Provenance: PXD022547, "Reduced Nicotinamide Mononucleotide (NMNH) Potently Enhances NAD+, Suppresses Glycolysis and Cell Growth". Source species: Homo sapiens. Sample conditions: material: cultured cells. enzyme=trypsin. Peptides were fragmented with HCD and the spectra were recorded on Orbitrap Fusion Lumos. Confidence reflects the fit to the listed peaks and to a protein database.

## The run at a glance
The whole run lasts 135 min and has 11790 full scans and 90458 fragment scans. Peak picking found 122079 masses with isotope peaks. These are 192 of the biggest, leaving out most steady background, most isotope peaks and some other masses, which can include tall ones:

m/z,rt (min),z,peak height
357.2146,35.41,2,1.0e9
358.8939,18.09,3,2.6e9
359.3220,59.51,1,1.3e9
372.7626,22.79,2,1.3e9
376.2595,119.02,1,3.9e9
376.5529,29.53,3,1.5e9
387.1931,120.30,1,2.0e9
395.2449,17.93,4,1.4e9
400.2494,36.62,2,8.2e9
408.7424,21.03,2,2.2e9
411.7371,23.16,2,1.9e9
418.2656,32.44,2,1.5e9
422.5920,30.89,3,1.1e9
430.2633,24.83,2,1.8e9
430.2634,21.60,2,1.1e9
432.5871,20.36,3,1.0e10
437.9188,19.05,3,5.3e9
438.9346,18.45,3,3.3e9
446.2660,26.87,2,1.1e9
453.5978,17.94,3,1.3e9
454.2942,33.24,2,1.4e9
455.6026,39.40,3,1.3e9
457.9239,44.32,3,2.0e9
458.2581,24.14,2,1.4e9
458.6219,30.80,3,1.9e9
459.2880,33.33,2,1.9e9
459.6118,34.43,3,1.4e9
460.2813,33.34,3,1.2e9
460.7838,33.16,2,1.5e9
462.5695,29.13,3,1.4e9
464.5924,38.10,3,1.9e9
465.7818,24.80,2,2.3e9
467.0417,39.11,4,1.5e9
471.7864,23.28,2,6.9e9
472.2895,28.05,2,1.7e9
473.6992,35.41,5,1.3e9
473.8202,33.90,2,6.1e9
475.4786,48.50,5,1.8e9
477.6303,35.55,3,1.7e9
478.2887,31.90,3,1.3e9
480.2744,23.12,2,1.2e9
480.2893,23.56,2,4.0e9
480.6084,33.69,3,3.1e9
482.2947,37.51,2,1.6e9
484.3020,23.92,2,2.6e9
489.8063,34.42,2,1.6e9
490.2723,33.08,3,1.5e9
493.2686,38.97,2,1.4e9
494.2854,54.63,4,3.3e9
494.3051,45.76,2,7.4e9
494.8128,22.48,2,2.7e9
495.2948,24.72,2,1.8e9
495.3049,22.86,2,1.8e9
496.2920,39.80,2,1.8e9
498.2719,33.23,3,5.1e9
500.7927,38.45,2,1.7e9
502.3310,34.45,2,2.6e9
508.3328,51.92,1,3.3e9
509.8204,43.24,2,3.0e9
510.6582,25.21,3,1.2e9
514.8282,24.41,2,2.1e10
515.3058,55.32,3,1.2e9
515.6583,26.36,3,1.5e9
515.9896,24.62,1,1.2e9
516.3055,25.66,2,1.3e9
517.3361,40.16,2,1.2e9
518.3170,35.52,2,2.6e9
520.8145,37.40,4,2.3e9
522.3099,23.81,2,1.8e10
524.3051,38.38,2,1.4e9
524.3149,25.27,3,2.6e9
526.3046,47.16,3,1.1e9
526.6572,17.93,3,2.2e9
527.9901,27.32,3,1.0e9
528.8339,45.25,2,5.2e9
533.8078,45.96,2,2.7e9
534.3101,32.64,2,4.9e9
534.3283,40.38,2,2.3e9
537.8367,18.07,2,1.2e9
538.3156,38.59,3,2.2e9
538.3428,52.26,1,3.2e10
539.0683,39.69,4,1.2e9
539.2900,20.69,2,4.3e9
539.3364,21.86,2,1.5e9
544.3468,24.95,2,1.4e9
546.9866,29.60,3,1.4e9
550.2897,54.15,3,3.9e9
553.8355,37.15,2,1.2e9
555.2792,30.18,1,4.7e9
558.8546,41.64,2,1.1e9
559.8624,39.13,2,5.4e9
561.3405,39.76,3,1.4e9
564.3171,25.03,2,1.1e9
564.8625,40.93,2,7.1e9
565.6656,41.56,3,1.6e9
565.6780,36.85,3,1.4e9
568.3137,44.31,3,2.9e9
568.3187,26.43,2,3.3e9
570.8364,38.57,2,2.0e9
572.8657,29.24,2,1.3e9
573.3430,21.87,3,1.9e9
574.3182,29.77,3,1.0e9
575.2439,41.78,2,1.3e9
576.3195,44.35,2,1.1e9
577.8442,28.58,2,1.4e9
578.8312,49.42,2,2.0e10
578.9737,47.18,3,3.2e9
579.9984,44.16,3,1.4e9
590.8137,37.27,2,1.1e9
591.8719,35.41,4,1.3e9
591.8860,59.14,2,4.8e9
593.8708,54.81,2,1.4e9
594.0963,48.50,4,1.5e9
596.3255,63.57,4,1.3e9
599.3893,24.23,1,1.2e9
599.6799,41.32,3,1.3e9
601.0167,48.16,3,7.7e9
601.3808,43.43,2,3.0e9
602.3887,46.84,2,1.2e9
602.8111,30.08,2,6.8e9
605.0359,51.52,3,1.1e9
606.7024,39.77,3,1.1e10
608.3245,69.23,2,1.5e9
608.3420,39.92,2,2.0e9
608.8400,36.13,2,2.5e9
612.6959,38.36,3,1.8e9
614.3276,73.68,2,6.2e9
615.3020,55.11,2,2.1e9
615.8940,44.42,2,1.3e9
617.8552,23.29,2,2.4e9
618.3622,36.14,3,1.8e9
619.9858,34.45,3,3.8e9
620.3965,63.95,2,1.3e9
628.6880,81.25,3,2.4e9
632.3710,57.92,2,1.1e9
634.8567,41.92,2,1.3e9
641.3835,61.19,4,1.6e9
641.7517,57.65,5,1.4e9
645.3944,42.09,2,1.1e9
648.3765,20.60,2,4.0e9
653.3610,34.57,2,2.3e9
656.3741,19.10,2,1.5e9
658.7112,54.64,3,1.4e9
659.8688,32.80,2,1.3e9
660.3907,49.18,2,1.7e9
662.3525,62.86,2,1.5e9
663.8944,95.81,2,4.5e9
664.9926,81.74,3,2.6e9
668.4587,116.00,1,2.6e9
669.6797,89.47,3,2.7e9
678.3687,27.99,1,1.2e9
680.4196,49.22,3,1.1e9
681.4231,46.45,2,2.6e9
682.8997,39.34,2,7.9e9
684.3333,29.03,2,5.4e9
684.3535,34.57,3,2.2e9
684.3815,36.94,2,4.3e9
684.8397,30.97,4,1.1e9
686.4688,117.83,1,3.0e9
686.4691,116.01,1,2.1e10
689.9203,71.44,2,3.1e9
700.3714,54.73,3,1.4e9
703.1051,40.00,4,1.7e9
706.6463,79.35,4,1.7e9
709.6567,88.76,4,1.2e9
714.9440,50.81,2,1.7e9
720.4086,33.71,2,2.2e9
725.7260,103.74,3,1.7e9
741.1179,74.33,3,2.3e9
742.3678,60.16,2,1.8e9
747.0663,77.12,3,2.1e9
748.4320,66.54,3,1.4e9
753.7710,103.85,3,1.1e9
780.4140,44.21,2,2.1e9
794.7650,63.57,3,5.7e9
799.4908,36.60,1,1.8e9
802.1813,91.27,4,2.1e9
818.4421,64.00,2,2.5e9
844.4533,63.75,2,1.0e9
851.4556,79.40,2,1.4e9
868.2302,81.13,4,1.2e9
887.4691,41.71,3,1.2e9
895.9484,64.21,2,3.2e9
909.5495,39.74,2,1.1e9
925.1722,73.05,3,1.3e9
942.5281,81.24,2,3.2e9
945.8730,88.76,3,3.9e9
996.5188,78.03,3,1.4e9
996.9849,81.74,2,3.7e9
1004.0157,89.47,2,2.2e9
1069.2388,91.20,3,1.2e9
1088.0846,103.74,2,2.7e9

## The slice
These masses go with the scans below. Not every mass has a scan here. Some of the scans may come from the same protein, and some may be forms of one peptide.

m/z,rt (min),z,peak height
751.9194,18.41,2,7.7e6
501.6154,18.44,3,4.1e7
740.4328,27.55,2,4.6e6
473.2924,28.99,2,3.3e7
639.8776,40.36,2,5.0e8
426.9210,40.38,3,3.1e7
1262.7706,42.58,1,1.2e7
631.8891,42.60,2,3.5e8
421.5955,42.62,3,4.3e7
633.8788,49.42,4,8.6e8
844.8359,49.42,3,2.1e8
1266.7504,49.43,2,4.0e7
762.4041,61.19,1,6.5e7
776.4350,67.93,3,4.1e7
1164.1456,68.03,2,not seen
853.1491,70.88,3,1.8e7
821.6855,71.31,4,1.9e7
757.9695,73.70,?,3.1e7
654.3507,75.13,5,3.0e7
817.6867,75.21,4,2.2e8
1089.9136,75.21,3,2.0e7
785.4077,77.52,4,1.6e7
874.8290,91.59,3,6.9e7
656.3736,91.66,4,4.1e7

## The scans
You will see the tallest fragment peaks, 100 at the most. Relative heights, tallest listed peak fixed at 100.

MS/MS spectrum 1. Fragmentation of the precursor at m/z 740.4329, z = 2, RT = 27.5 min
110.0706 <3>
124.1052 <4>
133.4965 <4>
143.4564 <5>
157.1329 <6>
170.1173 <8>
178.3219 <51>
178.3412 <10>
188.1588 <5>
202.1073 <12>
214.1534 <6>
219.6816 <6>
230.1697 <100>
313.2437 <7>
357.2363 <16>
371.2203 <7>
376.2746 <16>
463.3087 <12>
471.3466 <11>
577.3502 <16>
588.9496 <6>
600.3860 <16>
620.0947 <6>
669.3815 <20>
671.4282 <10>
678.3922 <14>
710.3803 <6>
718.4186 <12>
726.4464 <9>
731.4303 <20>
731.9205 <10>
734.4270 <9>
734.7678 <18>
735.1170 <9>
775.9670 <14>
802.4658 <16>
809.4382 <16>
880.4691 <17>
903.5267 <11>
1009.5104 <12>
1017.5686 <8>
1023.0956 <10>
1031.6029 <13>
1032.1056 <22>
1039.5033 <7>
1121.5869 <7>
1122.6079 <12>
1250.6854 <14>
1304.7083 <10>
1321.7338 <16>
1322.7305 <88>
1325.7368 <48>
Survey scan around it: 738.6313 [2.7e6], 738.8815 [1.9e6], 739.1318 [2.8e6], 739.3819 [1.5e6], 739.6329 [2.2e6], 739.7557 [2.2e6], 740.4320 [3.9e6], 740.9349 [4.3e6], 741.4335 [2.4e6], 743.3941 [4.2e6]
Peak identities: 230.1697: intact tag, 376.2746: y_1, 463.3087: y_2, 471.3466: b_2, 577.3502: y_3, 600.3860: b_3, 671.4282: b_4, 678.3922: y_4, 731.4303: precursor-H2O++, 731.9205: precursor-NH3++, 802.4658: b_5, 809.4382: y_5, 880.4691: y_6, 903.5267: b_6, 1009.5104: y_7, 1017.5686: b_7, 1122.6079: y_8
Possible sequences:
1. K[+229.1629]LEAMTNSK[+229.1629]	low
2. [+229.1629]-KLEAMTNSK[+229.1629]	low
The site of the modification is ambiguous.

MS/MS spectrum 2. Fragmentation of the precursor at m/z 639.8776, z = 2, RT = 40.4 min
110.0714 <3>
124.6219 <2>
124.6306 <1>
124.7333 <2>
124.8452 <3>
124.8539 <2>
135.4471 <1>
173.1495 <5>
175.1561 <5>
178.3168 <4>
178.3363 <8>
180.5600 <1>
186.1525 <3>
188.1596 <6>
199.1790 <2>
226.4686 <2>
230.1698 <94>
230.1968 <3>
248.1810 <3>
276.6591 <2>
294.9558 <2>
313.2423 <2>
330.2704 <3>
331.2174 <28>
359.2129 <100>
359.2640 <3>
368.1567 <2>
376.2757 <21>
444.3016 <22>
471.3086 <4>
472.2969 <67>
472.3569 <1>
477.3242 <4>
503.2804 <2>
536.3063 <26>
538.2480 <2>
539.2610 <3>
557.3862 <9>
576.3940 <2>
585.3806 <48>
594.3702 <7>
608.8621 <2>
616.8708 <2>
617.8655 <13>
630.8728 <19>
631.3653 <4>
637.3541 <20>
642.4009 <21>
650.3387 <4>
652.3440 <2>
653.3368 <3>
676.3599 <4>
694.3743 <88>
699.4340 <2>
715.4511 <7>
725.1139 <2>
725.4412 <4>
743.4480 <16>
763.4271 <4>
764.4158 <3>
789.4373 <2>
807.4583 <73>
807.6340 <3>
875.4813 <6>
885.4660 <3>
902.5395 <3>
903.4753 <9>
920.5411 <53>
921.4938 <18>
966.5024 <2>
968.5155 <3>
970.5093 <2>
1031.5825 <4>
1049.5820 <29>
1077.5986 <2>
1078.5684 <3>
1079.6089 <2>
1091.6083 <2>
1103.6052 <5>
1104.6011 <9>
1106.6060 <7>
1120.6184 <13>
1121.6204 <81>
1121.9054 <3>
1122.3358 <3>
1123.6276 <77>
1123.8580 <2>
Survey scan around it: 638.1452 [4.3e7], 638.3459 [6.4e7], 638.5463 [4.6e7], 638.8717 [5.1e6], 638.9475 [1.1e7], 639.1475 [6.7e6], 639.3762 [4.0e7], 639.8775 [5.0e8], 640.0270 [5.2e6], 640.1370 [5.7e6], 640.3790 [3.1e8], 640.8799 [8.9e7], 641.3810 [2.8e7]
Peak identities: 230.1698: intact tag, 331.2174: a_1, 359.2129: b_1, 376.2757: y_1, 444.3016: a_2, 472.2969: b_2, 536.3063: y_2, 557.3862: a_3, 585.3806: b_3, 630.8728: precursor-H2O++, 631.3653: precursor-NH3++, 637.3541: y_3, 642.4009: b_4, 676.3599: y_4-H2O, 694.3743: y_4, 715.4511: a_5, 725.4412: b_5-H2O, 743.4480: b_5, 807.4583: y_5, 875.4813: a_6, 885.4660: b_6-H2O, 902.5395: y_6-H2O, 903.4753: b_6, 920.5411: y_6
Possible sequences:
1. [+229.1629]-EILGTC[+57.0215]K[+229.1629]	moderate
2. [+229.1629]-ELIGTC[+57.0215]K[+229.1629]	very low
I/L variants: identical fragment masses.

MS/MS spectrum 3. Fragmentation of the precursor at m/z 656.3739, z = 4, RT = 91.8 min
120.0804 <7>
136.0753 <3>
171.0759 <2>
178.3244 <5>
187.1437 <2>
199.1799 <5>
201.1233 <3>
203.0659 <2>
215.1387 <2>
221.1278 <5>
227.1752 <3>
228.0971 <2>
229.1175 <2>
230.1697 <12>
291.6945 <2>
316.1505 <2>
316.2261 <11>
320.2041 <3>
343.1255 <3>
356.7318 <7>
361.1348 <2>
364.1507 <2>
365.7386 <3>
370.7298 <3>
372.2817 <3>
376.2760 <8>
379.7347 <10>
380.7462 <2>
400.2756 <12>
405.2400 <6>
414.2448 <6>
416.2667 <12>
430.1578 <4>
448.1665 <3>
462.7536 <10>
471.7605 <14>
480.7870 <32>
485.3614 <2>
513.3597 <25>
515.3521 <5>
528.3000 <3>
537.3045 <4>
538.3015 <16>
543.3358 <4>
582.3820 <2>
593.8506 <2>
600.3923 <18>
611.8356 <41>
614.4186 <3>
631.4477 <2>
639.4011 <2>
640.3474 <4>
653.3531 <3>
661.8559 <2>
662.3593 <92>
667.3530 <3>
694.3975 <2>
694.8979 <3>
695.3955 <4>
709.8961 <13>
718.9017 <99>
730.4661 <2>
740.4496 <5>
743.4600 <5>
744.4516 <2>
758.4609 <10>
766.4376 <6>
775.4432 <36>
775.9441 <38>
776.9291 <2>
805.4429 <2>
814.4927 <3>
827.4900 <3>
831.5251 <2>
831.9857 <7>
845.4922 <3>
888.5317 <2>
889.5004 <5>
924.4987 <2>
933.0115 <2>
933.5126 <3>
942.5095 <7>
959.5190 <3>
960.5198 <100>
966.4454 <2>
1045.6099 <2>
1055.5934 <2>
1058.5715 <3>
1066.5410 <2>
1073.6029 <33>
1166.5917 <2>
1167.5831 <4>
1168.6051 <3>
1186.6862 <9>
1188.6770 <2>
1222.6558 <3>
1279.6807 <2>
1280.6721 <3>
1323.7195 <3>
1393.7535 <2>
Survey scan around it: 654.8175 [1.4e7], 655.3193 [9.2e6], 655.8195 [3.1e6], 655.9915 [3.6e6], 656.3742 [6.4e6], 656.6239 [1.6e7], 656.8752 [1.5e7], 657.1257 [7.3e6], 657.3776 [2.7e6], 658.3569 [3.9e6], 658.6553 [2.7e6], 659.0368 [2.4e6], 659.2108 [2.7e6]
Peak identities: 120.0804: imm(F), 187.1437: int(LT-CO), 199.1799: int(IL-CO), 201.1233: int(LS), 203.0659: int(SD), 215.1387: int(LT), 227.1752: int(IL), 229.1175: int(DL), 230.1697: intact tag, 316.1505: int(SDL), 316.2261: y_3++, 361.1348: int(GTSD), 364.1507: int(TFD), 372.2817: a_2, 376.2760: y_1, 380.7462: y_4++, 400.2756: b_2, 416.2667: y_5++, 480.7870: y_6++, 485.3614: a_3, 513.3597: b_3, 515.3521: y_2-NH3, 538.3015: y_7++, 582.3820: b_4-H2O, 600.3923: b_4, 611.8356: y_8++, 614.4186: y_3-NH3, 631.4477: y_3, 639.4011: b_5-H2O, 653.3531: y_9-H2O++, 662.3593: y_9++, 709.8961: y_10-H2O++, 718.9017: y_10++, 730.4661: a_6, 740.4496: b_6-H2O, 743.4600: y_4-NH3, 758.4609: b_6, 766.4376: y_11-H2O++, 775.4432: y_11++, 775.9441: y_11++ iso1, 814.4927: y_5-NH3, 827.4900: b_7-H2O, 831.5251: y_5, 831.9857: y_12++, 845.4922: b_7, 889.5004: y_13++, 924.4987: y_14-NH3++, 933.0115: y_14++, 933.5126: y_14++ iso1, 942.5095: b_8-H2O, 960.5198: b_8, 1045.6099: a_9, 1055.5934: b_9-H2O, 1058.5715: y_7-NH3, 1073.6029: b_9, 1186.6862: b_10, 1222.6558: y_8, 1323.7195: y_9
Possible sequences:
1. [+229.1629]-GILSGTSDLLLTFDEAEVRK[+229.1629]	very high

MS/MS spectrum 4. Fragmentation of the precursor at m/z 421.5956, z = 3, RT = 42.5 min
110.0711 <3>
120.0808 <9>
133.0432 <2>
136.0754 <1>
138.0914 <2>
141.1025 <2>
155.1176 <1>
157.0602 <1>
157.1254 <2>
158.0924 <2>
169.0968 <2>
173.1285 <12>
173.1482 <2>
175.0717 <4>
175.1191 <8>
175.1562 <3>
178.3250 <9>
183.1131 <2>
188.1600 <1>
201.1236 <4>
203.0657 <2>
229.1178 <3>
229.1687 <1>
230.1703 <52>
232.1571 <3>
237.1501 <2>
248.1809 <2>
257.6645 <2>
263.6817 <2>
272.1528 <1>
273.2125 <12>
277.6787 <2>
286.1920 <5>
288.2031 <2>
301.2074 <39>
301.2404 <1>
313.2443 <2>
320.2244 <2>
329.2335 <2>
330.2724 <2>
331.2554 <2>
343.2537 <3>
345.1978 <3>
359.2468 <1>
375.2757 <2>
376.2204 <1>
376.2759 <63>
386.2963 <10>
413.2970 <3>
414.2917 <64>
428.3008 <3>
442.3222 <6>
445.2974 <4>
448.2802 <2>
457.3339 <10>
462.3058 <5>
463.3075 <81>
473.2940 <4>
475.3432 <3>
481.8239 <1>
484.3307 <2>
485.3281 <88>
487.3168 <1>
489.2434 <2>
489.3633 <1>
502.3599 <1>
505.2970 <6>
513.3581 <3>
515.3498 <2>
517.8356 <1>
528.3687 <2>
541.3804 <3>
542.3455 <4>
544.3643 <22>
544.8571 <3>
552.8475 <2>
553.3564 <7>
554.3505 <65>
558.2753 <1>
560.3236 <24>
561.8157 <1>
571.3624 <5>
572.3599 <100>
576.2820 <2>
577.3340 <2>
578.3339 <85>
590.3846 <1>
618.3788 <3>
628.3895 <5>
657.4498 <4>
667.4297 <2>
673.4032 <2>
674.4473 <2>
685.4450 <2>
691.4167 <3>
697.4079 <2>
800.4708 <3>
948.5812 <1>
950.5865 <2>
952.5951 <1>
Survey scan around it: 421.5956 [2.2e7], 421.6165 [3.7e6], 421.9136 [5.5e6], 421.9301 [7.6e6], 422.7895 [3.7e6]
Peak identities: 173.1285: int(SI-CO), 175.0717: int(DS-CO), 183.1131: int(SI-H2O), 201.1236: int(SI), 203.0657: int(DS), 229.1178: int(ID), 230.1703: intact tag, 232.1571: y_2++, 273.2125: a_1, 301.2074: b_1, 359.2468: y_1-NH3, 376.2759: y_1, 386.2963: a_2, 414.2917: b_2, 445.2974: y_2-H2O, 457.3339: a_3, 463.3075: y_2, 485.3281: b_3, 544.3643: a_4, 554.3505: b_4-H2O, 560.3236: y_3-H2O, 572.3599: b_4, 578.3339: y_3, 657.4498: a_5, 667.4297: b_5-H2O, 673.4032: y_4-H2O, 685.4450: b_5, 691.4167: y_4, 800.4708: b_6
Possible sequences:
1. [+229.1629]-ALASIDSK[+229.1629]	very high

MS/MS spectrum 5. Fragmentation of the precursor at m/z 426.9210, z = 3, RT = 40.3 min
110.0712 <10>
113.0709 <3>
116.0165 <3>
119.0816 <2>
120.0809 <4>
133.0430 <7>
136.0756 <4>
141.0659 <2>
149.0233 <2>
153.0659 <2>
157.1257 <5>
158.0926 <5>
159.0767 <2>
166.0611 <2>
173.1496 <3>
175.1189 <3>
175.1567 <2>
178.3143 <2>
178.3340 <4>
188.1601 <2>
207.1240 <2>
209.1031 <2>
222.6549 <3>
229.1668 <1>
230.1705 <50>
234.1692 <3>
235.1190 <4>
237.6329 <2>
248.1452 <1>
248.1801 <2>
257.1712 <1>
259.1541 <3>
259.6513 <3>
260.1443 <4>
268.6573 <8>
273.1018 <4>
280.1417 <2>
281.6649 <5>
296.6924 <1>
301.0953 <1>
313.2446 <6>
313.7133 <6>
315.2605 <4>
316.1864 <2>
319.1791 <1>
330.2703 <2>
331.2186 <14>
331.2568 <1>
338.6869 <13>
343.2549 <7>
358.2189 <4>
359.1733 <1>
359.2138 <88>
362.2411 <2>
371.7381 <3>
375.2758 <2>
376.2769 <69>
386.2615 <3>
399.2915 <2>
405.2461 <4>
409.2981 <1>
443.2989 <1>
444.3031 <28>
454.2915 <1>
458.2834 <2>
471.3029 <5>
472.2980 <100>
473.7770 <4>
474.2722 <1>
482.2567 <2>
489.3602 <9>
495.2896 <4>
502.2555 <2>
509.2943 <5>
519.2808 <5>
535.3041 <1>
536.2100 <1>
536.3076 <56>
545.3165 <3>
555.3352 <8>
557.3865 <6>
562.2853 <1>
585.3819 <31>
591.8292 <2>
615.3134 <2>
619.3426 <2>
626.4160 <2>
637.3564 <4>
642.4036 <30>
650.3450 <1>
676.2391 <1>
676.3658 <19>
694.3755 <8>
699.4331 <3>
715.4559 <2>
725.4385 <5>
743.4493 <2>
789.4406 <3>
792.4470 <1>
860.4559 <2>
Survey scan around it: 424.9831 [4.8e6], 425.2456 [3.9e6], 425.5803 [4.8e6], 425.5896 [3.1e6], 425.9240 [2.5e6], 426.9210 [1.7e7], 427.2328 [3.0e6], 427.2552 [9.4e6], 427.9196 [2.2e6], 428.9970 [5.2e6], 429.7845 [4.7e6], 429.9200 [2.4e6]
Peak identities: 133.0430: imm(C(cam)), 141.0659: int(GT-H2O), 159.0767: int(GT), 230.1705: intact tag, 260.1443: y_2-NH3++, 268.6573: y_2++, 319.1791: y_3++, 331.2186: a_1, 338.6869: y_4-H2O++, 359.2138: b_1, 376.2769: y_1, 444.3031: a_2, 454.2915: b_2-H2O, 472.2980: b_2, 519.2808: y_2-NH3, 536.3076: y_2, 557.3865: a_3, 585.3819: b_3, 619.3426: y_3-H2O, 637.3564: y_3, 642.4036: b_4, 676.3658: y_4-H2O, 694.3755: y_4, 715.4559: a_5, 725.4385: b_5-H2O, 743.4493: b_5
Possible sequences:
1. [+229.1629]-EILGTC[+57.0215]K[+229.1629]	moderate
2. [+229.1629]-ELIGTC[+57.0215]K[+229.1629]	very low
I/L variants: identical fragment masses.

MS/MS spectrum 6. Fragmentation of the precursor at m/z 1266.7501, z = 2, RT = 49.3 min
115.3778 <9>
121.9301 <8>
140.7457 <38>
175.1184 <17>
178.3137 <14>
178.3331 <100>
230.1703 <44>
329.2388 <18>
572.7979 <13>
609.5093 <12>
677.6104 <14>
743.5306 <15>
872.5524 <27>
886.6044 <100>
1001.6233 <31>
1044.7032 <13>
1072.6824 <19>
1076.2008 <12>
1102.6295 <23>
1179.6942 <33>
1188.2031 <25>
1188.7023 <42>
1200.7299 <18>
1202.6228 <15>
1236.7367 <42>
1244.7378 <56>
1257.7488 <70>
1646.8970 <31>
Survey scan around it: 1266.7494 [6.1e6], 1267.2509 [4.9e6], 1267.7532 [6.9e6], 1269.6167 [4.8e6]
Peak identities: 175.1184: y_1, 230.1703: intact tag, 329.2388: b_1, 743.5306: b_3, 872.5524: b_4, 886.6044: y_5, 1001.6233: y_6, 1072.6824: b_6, 1102.6295: y_15++, 1179.6942: b_15++, 1200.7299: b_7, 1257.7488: precursor-H2O++, 1646.8970: b_11
Possible sequences:
1. [+229.1629]-VGK[+229.1629]ETVQTTEDQILK[+229.1629]R	very high

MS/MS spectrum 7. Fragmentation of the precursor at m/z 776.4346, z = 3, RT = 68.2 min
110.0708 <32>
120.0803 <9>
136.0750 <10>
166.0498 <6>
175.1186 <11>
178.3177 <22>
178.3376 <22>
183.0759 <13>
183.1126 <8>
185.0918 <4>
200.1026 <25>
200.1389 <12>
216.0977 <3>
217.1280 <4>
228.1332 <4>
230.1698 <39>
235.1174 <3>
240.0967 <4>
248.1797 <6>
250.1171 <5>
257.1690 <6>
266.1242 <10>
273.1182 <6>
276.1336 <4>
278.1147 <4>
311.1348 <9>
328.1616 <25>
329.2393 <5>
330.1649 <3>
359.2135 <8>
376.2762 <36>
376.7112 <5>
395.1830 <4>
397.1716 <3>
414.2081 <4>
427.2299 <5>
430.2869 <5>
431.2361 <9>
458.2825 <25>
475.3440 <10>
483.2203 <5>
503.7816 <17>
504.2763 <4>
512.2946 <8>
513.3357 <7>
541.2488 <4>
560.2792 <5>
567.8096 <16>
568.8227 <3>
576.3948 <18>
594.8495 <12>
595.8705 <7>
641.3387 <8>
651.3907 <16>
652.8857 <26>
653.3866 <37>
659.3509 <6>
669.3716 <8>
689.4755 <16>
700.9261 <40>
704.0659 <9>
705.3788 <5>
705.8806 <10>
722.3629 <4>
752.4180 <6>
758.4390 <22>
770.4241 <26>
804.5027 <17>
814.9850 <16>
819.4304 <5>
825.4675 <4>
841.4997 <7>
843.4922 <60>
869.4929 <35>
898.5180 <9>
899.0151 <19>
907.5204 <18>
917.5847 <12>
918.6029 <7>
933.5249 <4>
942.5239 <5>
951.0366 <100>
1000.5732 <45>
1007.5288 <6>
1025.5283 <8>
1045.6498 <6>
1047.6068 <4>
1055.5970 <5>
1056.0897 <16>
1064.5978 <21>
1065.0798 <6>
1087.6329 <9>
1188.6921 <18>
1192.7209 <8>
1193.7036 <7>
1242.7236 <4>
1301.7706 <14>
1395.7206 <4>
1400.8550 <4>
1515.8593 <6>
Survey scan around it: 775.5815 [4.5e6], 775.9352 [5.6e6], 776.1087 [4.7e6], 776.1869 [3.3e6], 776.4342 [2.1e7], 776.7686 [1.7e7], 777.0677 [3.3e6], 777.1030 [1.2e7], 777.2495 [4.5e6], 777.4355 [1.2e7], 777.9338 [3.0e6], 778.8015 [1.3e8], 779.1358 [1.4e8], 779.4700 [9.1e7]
Peak identities: 175.1186: y_1, 183.0759: b_2-NH3, 200.1026: b_2, 200.1389: int(QV-CO), 216.0977: int(SQ), 228.1332: int(QV), 230.1698: intact tag, 273.1182: int(SQG), 311.1348: b_3-NH3, 328.1616: b_3, 414.2081: y_4-NH3, 427.2299: b_4, 431.2361: y_4, 560.2792: y_5, 594.8495: y_9++, 641.3387: y_6-H2O, 651.3907: y_10++, 659.3509: y_6, 700.9261: y_11++, 758.4390: y_12++, 770.4241: precursor-H2O+++, 814.9850: y_13++, 843.4922: y_14++, 898.5180: y_15-H2O++, 899.0151: y_15-NH3++, 907.5204: y_15++, 942.5239: y_16-NH3++, 951.0366: y_16++, 1000.5732: y_17++, 1055.5970: y_18-H2O++, 1056.0897: y_18-NH3++, 1064.5978: y_18++, 1087.6329: y_8, 1188.6921: y_9, 1301.7706: y_10, 1400.8550: y_11, 1515.8593: y_12
Possible sequences:
1. AQQVSQGLDVLTAK[+229.1629]VENAAR	very high

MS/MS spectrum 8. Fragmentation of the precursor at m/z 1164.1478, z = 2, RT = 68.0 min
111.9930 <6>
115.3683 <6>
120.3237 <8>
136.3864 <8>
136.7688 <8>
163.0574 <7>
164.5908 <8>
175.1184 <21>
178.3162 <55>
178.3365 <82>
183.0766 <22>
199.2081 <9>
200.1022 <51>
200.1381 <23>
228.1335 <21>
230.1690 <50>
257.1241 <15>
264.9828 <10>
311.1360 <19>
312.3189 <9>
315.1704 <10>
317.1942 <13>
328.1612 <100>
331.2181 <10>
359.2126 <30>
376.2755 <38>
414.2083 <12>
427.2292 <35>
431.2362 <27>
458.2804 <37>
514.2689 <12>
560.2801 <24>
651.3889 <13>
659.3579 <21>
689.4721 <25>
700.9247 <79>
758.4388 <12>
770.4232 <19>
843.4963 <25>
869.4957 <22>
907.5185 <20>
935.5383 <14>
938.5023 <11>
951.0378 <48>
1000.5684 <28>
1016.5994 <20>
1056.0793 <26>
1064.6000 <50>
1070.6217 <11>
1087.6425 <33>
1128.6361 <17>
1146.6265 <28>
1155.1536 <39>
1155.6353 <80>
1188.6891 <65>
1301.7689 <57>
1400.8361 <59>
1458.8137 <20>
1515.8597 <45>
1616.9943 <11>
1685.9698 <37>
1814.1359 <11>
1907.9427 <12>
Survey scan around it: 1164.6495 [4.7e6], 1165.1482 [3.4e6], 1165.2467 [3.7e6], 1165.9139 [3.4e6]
The same neutral mass as scan 7, at another charge and at about the same time. Shared peaks include that scan's y_11++, y_12, y_12++, y_14++, y_15++, y_16++, y_17++ and y_18++.
Peak identities: 175.1184: y_1, 183.0766: b_2-NH3, 200.1022: b_2, 200.1381: int(QV-CO), 228.1335: int(QV), 230.1690: intact tag, 257.1241: int(QQ), 311.1360: b_3-NH3, 317.1942: y_3, 328.1612: b_3, 414.2083: y_4-NH3, 427.2292: b_4, 431.2362: y_4, 514.2689: b_5, 560.2801: y_5, 651.3889: y_10++, 700.9247: y_11++, 758.4388: y_12++, 843.4963: y_14++, 907.5185: y_15++, 951.0378: y_16++, 1000.5684: y_17++, 1016.5994: y_7, 1056.0793: y_18-NH3++, 1064.6000: y_18++, 1070.6217: y_8-NH3, 1087.6425: y_8, 1128.6361: y_19++, 1155.1536: precursor-H2O++, 1155.6353: precursor-NH3++, 1188.6891: y_9, 1301.7689: y_10, 1400.8361: y_11, 1515.8597: y_12, 1685.9698: y_14
Possible sequences:
1. AQQVSQGLDVLTAK[+229.1629]VENAAR	very high

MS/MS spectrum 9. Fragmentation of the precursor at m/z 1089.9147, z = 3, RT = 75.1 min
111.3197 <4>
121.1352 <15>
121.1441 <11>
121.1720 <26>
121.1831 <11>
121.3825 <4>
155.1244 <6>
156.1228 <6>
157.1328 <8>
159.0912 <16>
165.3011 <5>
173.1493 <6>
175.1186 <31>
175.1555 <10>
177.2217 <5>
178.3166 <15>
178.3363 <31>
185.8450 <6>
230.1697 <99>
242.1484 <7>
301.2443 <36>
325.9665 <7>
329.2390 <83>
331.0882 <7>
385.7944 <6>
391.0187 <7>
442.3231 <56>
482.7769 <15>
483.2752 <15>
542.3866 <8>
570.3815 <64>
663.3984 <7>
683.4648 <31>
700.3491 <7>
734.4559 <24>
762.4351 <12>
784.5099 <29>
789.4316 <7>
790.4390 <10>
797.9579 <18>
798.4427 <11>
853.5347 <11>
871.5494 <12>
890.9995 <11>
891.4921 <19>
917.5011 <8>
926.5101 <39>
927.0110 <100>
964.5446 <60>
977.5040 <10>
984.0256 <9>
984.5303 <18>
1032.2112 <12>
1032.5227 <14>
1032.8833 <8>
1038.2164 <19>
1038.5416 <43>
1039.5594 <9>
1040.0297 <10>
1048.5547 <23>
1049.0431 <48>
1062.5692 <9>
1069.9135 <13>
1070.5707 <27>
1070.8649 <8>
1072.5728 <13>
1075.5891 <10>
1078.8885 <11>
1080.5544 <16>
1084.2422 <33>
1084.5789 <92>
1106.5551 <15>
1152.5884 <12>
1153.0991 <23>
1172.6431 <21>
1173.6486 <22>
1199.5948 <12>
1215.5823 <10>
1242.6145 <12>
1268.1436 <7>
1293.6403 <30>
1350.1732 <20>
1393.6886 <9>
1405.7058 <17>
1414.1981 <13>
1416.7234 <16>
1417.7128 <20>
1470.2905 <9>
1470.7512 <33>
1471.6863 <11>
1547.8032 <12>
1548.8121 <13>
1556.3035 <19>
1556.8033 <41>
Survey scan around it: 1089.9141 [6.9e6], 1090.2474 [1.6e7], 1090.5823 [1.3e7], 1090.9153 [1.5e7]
Peak identities: 159.0912: imm(W), 175.1186: y_1, 230.1697: intact tag, 301.2443: a_1, 329.2390: b_1, 442.3231: b_2, 482.7769: y_6++, 483.2752: y_6++ iso1, 542.3866: a_3, 570.3815: b_3, 683.4648: b_4, 734.4559: y_4, 762.4351: y_9++, 784.5099: b_5, 797.9579: y_10++, 853.5347: b_6-H2O, 871.5494: b_6, 890.9995: y_11++, 917.5011: y_12-H2O++, 926.5101: y_12++, 964.5446: y_6, 984.0256: y_13++, 984.5303: y_13++ iso1, 1040.0297: y_14-NH3++, 1048.5547: y_14++, 1084.2422: precursor-NH3+++, 1084.5789: precursor-NH3+++ iso1, 1152.5884: b_16++, 1153.0991: b_16++ iso1, 1172.6431: b_8, 1173.6486: b_8 iso1, 1242.6145: y_17++, 1416.7234: b_10
Possible sequences:
1. [+229.1629]-VLQLTSWDEDAWASK[+229.1629]DTEAMK[+229.1629]R	very high

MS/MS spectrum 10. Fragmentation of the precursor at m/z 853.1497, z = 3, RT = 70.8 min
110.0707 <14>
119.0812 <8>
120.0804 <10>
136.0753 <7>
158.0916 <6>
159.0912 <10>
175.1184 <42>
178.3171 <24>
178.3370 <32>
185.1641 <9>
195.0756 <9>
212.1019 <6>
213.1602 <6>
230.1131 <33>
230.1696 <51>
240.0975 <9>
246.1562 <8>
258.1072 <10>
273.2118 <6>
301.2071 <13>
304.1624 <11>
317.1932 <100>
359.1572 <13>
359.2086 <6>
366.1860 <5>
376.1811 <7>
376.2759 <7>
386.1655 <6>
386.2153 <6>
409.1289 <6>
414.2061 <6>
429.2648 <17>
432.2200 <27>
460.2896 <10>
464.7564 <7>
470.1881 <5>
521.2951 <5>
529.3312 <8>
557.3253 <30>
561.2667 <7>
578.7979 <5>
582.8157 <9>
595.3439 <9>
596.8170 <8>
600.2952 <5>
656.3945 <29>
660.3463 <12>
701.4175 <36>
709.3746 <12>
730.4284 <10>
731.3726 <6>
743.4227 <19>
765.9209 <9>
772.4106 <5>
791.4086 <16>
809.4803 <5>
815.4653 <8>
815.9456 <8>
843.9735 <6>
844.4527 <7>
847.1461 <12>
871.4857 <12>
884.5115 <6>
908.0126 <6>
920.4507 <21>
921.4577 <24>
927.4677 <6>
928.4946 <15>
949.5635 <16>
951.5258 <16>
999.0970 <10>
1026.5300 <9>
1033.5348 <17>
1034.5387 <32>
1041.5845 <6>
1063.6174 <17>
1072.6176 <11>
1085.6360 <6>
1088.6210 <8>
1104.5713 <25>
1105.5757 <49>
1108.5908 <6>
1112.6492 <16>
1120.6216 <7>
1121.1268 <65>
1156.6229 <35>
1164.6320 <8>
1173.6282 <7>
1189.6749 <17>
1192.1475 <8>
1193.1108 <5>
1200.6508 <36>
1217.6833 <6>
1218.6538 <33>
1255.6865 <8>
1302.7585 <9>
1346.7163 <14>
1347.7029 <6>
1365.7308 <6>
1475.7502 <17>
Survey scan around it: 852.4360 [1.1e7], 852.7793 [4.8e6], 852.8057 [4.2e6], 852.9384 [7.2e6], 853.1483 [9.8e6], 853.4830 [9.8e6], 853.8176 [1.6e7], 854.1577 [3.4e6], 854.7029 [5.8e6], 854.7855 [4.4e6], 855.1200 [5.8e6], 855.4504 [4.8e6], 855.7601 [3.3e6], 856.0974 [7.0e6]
Peak identities: 158.0916: y_1-NH3, 175.1184: y_1, 185.1641: int(VL-CO), 213.1602: int(VL), 230.1696: intact tag, 246.1562: y_2, 258.1072: int(N[+0.9840]AA), 273.2118: a_1, 301.2071: b_1, 317.1932: y_3, 429.2648: b_2, 432.2200: y_4, 529.3312: a_3, 557.3253: b_3, 561.2667: y_5, 595.3439: y_9++, 656.3945: b_4, 701.4175: y_11++, 743.4227: b_5, 815.4653: y_13++, 843.9735: y_14++, 847.1461: precursor-H2O+++, 871.4857: b_6, 908.0126: y_15++, 928.4946: b_7, 949.5635: b_14++, 951.5258: y_16++, 999.0970: b_15++, 1041.5845: b_8, 1063.6174: b_16++, 1088.6210: y_8, 1120.6216: y_19-NH3++, 1121.1268: b_17++, 1156.6229: b_9, 1189.6749: y_9, 1192.1475: b_19++, 1255.6865: b_10, 1302.7585: y_10
Possible sequences:
1. [+229.1629]-AQQVSQGLDVLTAK[+229.1629]VEN[+0.9840]AAR	very high

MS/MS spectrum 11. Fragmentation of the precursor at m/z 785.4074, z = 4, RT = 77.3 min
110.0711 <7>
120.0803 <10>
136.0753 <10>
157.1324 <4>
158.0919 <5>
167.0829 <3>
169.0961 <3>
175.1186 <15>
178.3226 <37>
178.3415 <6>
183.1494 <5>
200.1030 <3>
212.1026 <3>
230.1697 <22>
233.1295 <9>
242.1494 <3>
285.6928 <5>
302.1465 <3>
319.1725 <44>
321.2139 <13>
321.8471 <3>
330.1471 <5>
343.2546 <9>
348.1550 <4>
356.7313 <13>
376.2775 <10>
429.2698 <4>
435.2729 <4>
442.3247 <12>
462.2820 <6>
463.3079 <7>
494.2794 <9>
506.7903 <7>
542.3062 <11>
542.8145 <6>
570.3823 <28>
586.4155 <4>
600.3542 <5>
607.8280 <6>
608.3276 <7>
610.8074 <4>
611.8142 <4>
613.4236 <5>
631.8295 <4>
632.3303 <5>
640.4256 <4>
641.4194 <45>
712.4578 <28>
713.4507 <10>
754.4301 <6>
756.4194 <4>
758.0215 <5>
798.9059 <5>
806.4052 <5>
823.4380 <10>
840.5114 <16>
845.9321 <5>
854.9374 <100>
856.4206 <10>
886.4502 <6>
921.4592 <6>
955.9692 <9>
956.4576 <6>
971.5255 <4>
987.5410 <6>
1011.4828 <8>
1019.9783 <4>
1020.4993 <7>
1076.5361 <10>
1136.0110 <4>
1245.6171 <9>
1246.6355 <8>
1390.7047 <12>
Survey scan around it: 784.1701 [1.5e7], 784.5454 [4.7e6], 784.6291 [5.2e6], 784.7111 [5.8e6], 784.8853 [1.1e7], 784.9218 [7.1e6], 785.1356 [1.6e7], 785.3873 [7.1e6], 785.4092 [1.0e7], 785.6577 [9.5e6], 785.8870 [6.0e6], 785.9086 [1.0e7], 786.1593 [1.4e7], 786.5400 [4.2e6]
Peak identities: 136.0753: imm(Y), 158.0919: y_1-NH3, 169.0961: int(PA), 175.1186: y_1, 200.1030: int(QA), 230.1697: intact tag, 242.1494: int(LQ), 302.1465: y_3-NH3, 319.1725: y_3, 330.1471: int(PYS-H2O), 343.2546: b_1, 348.1550: int(PYS), 442.3247: b_2, 570.3823: b_3, 613.4236: a_4, 631.8295: y_11++, 632.3303: y_11++ iso1, 641.4194: b_4, 712.4578: b_5, 806.4052: y_14++, 823.4380: y_7, 840.5114: b_6, 845.9321: y_15-H2O++, 854.9374: y_15++, 955.9692: y_17++, 987.5410: b_7, 1011.4828: y_18-NH3++, 1076.5361: y_19++, 1245.6171: y_11-NH3
Possible sequences:
1. [+229.1629]-LVQAAQM[+15.9949]LQSDPYSVPARDYLIDGSR	very high

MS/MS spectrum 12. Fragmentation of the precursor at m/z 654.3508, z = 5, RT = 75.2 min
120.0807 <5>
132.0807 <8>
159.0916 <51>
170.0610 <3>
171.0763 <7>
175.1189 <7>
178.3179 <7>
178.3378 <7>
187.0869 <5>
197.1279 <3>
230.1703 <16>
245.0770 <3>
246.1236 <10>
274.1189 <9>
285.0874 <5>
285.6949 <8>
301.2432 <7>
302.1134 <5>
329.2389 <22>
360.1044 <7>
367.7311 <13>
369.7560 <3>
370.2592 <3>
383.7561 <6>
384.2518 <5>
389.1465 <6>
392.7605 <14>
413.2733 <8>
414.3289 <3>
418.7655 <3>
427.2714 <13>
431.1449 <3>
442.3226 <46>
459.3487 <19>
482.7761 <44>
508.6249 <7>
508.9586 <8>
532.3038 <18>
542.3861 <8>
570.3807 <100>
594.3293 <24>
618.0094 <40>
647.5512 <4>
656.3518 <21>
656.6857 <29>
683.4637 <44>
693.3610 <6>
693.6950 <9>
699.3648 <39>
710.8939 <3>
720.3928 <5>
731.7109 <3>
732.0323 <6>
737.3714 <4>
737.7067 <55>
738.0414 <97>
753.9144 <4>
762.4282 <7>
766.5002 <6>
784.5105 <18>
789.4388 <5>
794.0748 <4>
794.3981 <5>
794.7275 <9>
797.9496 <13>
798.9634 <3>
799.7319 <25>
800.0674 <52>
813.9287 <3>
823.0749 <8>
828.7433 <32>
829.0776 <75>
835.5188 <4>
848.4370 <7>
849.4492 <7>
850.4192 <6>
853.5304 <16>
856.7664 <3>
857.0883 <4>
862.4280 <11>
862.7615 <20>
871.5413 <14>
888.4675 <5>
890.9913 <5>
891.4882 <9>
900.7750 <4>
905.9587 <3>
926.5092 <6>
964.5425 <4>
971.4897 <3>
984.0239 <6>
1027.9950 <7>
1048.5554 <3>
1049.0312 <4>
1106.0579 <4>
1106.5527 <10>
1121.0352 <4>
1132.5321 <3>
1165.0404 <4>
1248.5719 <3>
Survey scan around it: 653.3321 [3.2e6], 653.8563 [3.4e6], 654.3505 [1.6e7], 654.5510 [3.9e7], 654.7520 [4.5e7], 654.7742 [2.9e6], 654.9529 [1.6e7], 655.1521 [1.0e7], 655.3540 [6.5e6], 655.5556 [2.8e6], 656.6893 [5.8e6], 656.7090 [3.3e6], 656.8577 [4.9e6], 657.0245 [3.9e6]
The same neutral mass as scan 9, at another charge and at about the same time. Shared peaks include that scan's y_1, y_6, y_6++, y_9++, y_10++, y_11++, y_12++ and y_13++.
Peak identities: 159.0916: imm(W), 175.1189: y_1, 230.1703: intact tag, 245.0770: int(DE), 246.1236: int(SW-CO), 274.1189: int(SW), 301.2432: a_1, 302.1134: int(WD), 329.2389: b_1, 360.1044: int(DED), 367.7311: y_4++, 389.1465: int(SWD), 414.3289: a_2, 442.3226: b_2, 482.7761: y_6++, 508.6249: y_9+++, 508.9586: y_9+++ iso1, 532.3038: y_10+++, 542.3861: a_3, 570.3807: b_3, 594.3293: y_11+++, 618.0094: y_12+++, 656.3518: y_13+++, 656.6857: y_13+++ iso1, 683.4637: b_4, 699.3648: y_14+++, 737.7067: y_15+++, 738.0414: y_15+++ iso1, 753.9144: y_9-NH3++, 762.4282: y_9++, 766.5002: b_5-H2O, 784.5105: b_5, 789.4388: y_10-NH3++, 797.9496: y_10++, 799.7319: y_16+++, 800.0674: y_16+++ iso1, 828.7433: y_17+++, 829.0776: y_17+++ iso1, 853.5304: b_6-H2O, 862.4280: y_18+++, 862.7615: y_18+++ iso1, 871.5413: b_6, 890.9913: y_11++, 891.4882: y_11++ iso1, 926.5092: y_12++, 964.5425: y_6, 984.0239: y_13++, 1106.0579: y_15++, 1106.5527: y_15++ iso1
Possible sequences:
1. [+229.1629]-VLQLTSWDEDAWASK[+229.1629]DTEAMK[+229.1629]R	very high

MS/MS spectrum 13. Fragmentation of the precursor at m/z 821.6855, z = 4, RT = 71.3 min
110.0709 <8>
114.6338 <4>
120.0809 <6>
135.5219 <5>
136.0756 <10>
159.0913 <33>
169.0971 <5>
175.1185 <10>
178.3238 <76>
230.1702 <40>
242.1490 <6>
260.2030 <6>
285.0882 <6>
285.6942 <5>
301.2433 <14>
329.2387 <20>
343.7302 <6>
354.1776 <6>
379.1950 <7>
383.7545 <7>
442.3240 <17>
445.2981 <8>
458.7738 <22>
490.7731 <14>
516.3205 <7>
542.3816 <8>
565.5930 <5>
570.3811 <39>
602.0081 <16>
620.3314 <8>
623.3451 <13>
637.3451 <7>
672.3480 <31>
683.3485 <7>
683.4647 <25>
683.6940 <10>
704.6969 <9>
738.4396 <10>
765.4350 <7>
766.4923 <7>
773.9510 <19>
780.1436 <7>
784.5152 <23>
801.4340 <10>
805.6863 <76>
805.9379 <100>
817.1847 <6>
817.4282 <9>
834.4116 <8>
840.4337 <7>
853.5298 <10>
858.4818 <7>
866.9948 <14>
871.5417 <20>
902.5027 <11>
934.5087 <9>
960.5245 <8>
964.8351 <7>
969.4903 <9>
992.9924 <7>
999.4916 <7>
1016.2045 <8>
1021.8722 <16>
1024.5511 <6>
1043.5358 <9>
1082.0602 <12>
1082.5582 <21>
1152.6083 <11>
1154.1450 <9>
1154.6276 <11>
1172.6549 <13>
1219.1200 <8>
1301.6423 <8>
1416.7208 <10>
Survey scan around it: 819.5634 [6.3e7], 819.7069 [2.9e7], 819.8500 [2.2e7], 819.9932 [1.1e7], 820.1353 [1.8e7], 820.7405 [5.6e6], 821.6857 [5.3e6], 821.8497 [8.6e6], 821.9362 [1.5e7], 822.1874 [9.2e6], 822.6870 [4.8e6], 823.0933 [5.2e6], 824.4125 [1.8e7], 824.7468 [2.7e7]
Compared with scan 9, this peptide measures about 15.99 Da heavier. The peaks in common include scan 9's b_3, b_4, b_5, b_6, b_8, b_10, b_16++ and y_1. Moved by the same mass, divided by the ion's charge: scan 9's y_6++ to 490.7731, y_10++ to 805.9379, y_12++ to 934.5087.
Peak identities: 159.0913: imm(W), 175.1185: y_1, 230.1702: intact tag, 242.1490: int(LQ), 301.2433: a_1, 329.2387: b_1, 442.3240: b_2, 445.2981: int(SK[+229.1629]), 458.7738: y_6-CH4SO++, 490.7731: y_6++, 542.3816: a_3, 570.3811: b_3, 623.3451: y_12+++, 683.4647: b_4, 704.6969: y_14+++, 766.4923: b_5-H2O, 773.9510: y_10-CH4SO++, 784.5152: b_5, 805.6863: precursor-CH4SO++++, 805.9379: y_10++, 817.1847: precursor-H2O++++, 817.4282: precursor-NH3++++, 853.5298: b_6-H2O, 871.5417: b_6, 934.5087: y_12++, 1152.6083: b_16++, 1154.6276: b_8-H2O, 1172.6549: b_8, 1416.7208: b_10
Possible sequences:
1. [+229.1629]-VLQLTSWDEDAWASK[+229.1629]DTEAM[+15.9949]K[+229.1629]R	very high

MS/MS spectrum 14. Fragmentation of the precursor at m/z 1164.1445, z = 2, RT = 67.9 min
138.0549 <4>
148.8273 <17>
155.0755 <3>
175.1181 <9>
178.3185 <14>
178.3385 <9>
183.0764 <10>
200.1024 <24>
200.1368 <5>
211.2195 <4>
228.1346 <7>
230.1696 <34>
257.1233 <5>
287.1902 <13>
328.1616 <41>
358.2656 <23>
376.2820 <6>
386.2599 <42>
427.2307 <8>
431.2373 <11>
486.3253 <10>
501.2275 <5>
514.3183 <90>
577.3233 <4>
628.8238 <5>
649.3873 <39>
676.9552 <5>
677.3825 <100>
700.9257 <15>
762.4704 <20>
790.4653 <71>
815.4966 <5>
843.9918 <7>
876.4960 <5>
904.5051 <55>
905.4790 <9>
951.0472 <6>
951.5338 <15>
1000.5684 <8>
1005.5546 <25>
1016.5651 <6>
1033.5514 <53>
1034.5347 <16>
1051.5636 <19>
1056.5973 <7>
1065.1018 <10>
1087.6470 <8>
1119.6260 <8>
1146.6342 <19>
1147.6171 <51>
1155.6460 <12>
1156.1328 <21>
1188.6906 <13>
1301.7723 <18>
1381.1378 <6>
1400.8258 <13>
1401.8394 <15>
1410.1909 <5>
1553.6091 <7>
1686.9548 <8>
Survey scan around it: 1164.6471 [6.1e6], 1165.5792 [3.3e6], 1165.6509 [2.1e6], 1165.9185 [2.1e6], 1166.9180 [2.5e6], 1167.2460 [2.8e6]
Same precursor as scan 8 and at about the same time. The peaks in common include scan 8's y_4, y_8, y_9, y_10, y_11, y_11++, y_16++ and y_17++.
Peak identities: 175.1181: y_1, 183.0764: b_2-NH3, 200.1024: b_2, 230.1696: intact tag, 328.1616: b_3, 427.2307: b_4, 431.2373: y_4, 700.9257: y_11++, 951.0472: y_16++, 1000.5684: y_17++, 1087.6470: y_8, 1119.6260: y_19-H2O++, 1155.6460: precursor-NH3++, 1188.6906: y_9, 1301.7723: y_10, 1400.8258: y_11, 1401.8394: y_11 iso1
Possible sequences:
1. AQQVSQGLDVLTAK[+229.1629]VENAAR	high

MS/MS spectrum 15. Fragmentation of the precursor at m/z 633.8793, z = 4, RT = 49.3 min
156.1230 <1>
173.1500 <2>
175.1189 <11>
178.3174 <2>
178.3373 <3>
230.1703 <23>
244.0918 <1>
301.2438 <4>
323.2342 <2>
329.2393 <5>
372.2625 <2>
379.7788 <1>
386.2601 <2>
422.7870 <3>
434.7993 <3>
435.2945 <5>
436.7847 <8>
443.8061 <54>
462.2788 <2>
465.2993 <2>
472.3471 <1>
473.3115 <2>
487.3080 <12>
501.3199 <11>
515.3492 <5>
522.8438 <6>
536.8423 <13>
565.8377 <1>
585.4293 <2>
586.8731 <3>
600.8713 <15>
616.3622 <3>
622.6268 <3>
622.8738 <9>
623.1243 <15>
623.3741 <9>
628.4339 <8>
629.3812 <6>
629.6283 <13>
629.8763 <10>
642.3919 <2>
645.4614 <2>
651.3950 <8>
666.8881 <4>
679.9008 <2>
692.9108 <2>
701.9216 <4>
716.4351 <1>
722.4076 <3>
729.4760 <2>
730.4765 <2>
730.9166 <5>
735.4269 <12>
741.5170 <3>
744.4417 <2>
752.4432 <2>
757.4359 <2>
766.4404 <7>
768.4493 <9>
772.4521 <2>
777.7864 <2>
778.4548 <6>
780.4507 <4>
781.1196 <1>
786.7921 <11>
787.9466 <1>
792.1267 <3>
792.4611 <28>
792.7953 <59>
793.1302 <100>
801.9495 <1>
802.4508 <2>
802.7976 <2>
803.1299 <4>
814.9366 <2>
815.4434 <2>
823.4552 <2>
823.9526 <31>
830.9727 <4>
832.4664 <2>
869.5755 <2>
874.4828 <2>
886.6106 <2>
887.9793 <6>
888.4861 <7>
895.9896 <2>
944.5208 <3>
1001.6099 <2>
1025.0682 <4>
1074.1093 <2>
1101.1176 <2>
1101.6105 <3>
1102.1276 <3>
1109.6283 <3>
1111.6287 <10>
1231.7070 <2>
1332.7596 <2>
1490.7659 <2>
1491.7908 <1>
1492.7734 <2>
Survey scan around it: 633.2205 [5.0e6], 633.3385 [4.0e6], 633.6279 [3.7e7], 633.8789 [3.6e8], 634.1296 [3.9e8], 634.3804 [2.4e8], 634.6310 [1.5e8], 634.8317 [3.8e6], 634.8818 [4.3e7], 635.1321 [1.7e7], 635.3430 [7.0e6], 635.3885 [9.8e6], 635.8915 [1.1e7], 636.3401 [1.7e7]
Same neutral mass as scan 6, at another charge and at about the same time. Recurring here: scan 6's b_1, y_1 and y_5.
Peak identities: 175.1189: y_1, 230.1703: intact tag, 244.0918: int(DQ), 301.2438: a_1, 323.2342: y_3++, 329.2393: b_1, 372.2625: b_3++, 379.7788: y_4++, 386.2601: b_2, 435.2945: y_5-NH3++, 436.7847: b_4++, 443.8061: y_5++, 487.3080: b_5++, 501.3199: y_6++, 515.3492: y_2-NH3, 536.8423: b_6++, 565.8377: y_7++, 600.8713: b_7++, 616.3622: y_8++, 628.4339: y_3-NH3, 629.3812: precursor-H2O++++, 629.6283: precursor-NH3++++, 629.8763: precursor-NH3++++ iso1, 642.3919: b_8-H2O++, 645.4614: y_3, 651.3950: b_8++, 666.8881: y_9++, 692.9108: b_9-H2O++, 701.9216: b_9++, 722.4076: y_10-NH3++, 730.9166: y_10++, 735.4269: y_15+++, 741.5170: y_4-NH3, 757.4359: b_10-H2O++, 766.4404: b_10++, 780.4507: y_11++, 786.7921: b_15+++, 815.4434: b_11-NH3++, 823.9526: b_11++, 830.9727: y_12++, 869.5755: y_5-NH3, 886.6106: y_5, 887.9793: b_12++, 888.4861: b_12++ iso1, 944.5208: b_13++, 1332.7596: y_9
Possible sequences:
1. [+229.1629]-VGK[+229.1629]ETVQTTEDQILK[+229.1629]R	very high

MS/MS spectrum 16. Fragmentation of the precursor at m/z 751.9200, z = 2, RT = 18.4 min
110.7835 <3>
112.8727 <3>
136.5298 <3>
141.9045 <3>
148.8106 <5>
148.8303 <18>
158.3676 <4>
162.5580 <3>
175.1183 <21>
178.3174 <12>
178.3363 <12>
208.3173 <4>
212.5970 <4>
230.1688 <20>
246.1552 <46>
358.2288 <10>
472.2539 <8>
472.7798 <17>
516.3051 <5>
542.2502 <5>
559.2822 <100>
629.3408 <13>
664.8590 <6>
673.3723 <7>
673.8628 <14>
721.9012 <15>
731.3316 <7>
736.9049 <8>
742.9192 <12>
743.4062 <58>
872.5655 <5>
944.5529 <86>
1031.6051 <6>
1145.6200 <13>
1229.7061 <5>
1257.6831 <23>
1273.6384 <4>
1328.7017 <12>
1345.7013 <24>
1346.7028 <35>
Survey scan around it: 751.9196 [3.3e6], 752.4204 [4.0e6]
Peak identities: 175.1183: y_1, 230.1688: intact tag, 246.1552: y_2, 358.2288: b_1, 472.2539: y_4, 472.7798: b_5++, 516.3051: b_6++, 542.2502: y_5-NH3, 559.2822: y_5, 629.3408: b_8++, 664.8590: b_9++, 731.3316: y_7, 742.9192: precursor-H2O++, 743.4062: precursor-NH3++, 944.5529: b_5, 1145.6200: y_9, 1257.6831: b_8, 1328.7017: b_9
Possible sequences:
1. [+229.1629]-QGK[+229.1629]GDSPEAR	very high

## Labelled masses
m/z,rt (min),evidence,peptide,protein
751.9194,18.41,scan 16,[+229.1629]-QGK[+229.1629]GDSPEAR,VCL
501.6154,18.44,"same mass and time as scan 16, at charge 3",[+229.1629]-QGK[+229.1629]GDSPEAR,VCL
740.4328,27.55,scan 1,K[+229.1629]LEAMTNSK[+229.1629] (site uncertain),VCL
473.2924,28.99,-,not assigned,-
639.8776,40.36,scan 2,[+229.1629]-EILGTC[+57.0215]K[+229.1629] (I or L uncertain),VCL (or a close relative)
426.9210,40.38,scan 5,[+229.1629]-EILGTC[+57.0215]K[+229.1629] (I or L uncertain),VCL (or a close relative)
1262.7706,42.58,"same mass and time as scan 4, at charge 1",[+229.1629]-ALASIDSK[+229.1629],VCL
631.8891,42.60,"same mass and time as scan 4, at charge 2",[+229.1629]-ALASIDSK[+229.1629],VCL
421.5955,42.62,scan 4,[+229.1629]-ALASIDSK[+229.1629],VCL
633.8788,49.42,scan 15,[+229.1629]-VGK[+229.1629]ETVQTTEDQILK[+229.1629]R,VCL
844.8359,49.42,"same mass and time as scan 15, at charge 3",[+229.1629]-VGK[+229.1629]ETVQTTEDQILK[+229.1629]R,VCL
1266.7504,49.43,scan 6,[+229.1629]-VGK[+229.1629]ETVQTTEDQILK[+229.1629]R,VCL
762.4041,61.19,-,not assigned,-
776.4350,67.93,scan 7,AQQVSQGLDVLTAK[+229.1629]VENAAR,VCL
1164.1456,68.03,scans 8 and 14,AQQVSQGLDVLTAK[+229.1629]VENAAR,VCL
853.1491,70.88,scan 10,[+229.1629]-AQQVSQGLDVLTAK[+229.1629]VEN[+0.9840]AAR,VCL
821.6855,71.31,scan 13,[+229.1629]-VLQLTSWDEDAWASK[+229.1629]DTEAM[+15.9949]K[+229.1629]R,VCL
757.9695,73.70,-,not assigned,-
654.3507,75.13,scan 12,[+229.1629]-VLQLTSWDEDAWASK[+229.1629]DTEAMK[+229.1629]R,VCL
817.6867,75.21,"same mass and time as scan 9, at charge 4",[+229.1629]-VLQLTSWDEDAWASK[+229.1629]DTEAMK[+229.1629]R,VCL
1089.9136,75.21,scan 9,[+229.1629]-VLQLTSWDEDAWASK[+229.1629]DTEAMK[+229.1629]R,VCL
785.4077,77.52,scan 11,[+229.1629]-LVQAAQM[+15.9949]LQSDPYSVPARDYLIDGSR,VCL
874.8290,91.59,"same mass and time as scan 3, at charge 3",[+229.1629]-GILSGTSDLLLTFDEAEVRK[+229.1629],VCL
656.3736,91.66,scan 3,[+229.1629]-GILSGTSDLLLTFDEAEVRK[+229.1629],VCL

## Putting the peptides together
- Scans 1, 2, 3, 4, 5, 6, 7, 8, 9, 10, 11, 12, 13, 14, 15 and 16: 9 peptides of Vinculin (VCL, P18206). These scans cover residues 57-72, 88-133, 247-276, 320-326, 353-381 and 451-460 of its 1134 residues. 1 of the peptides could also come from a close relative.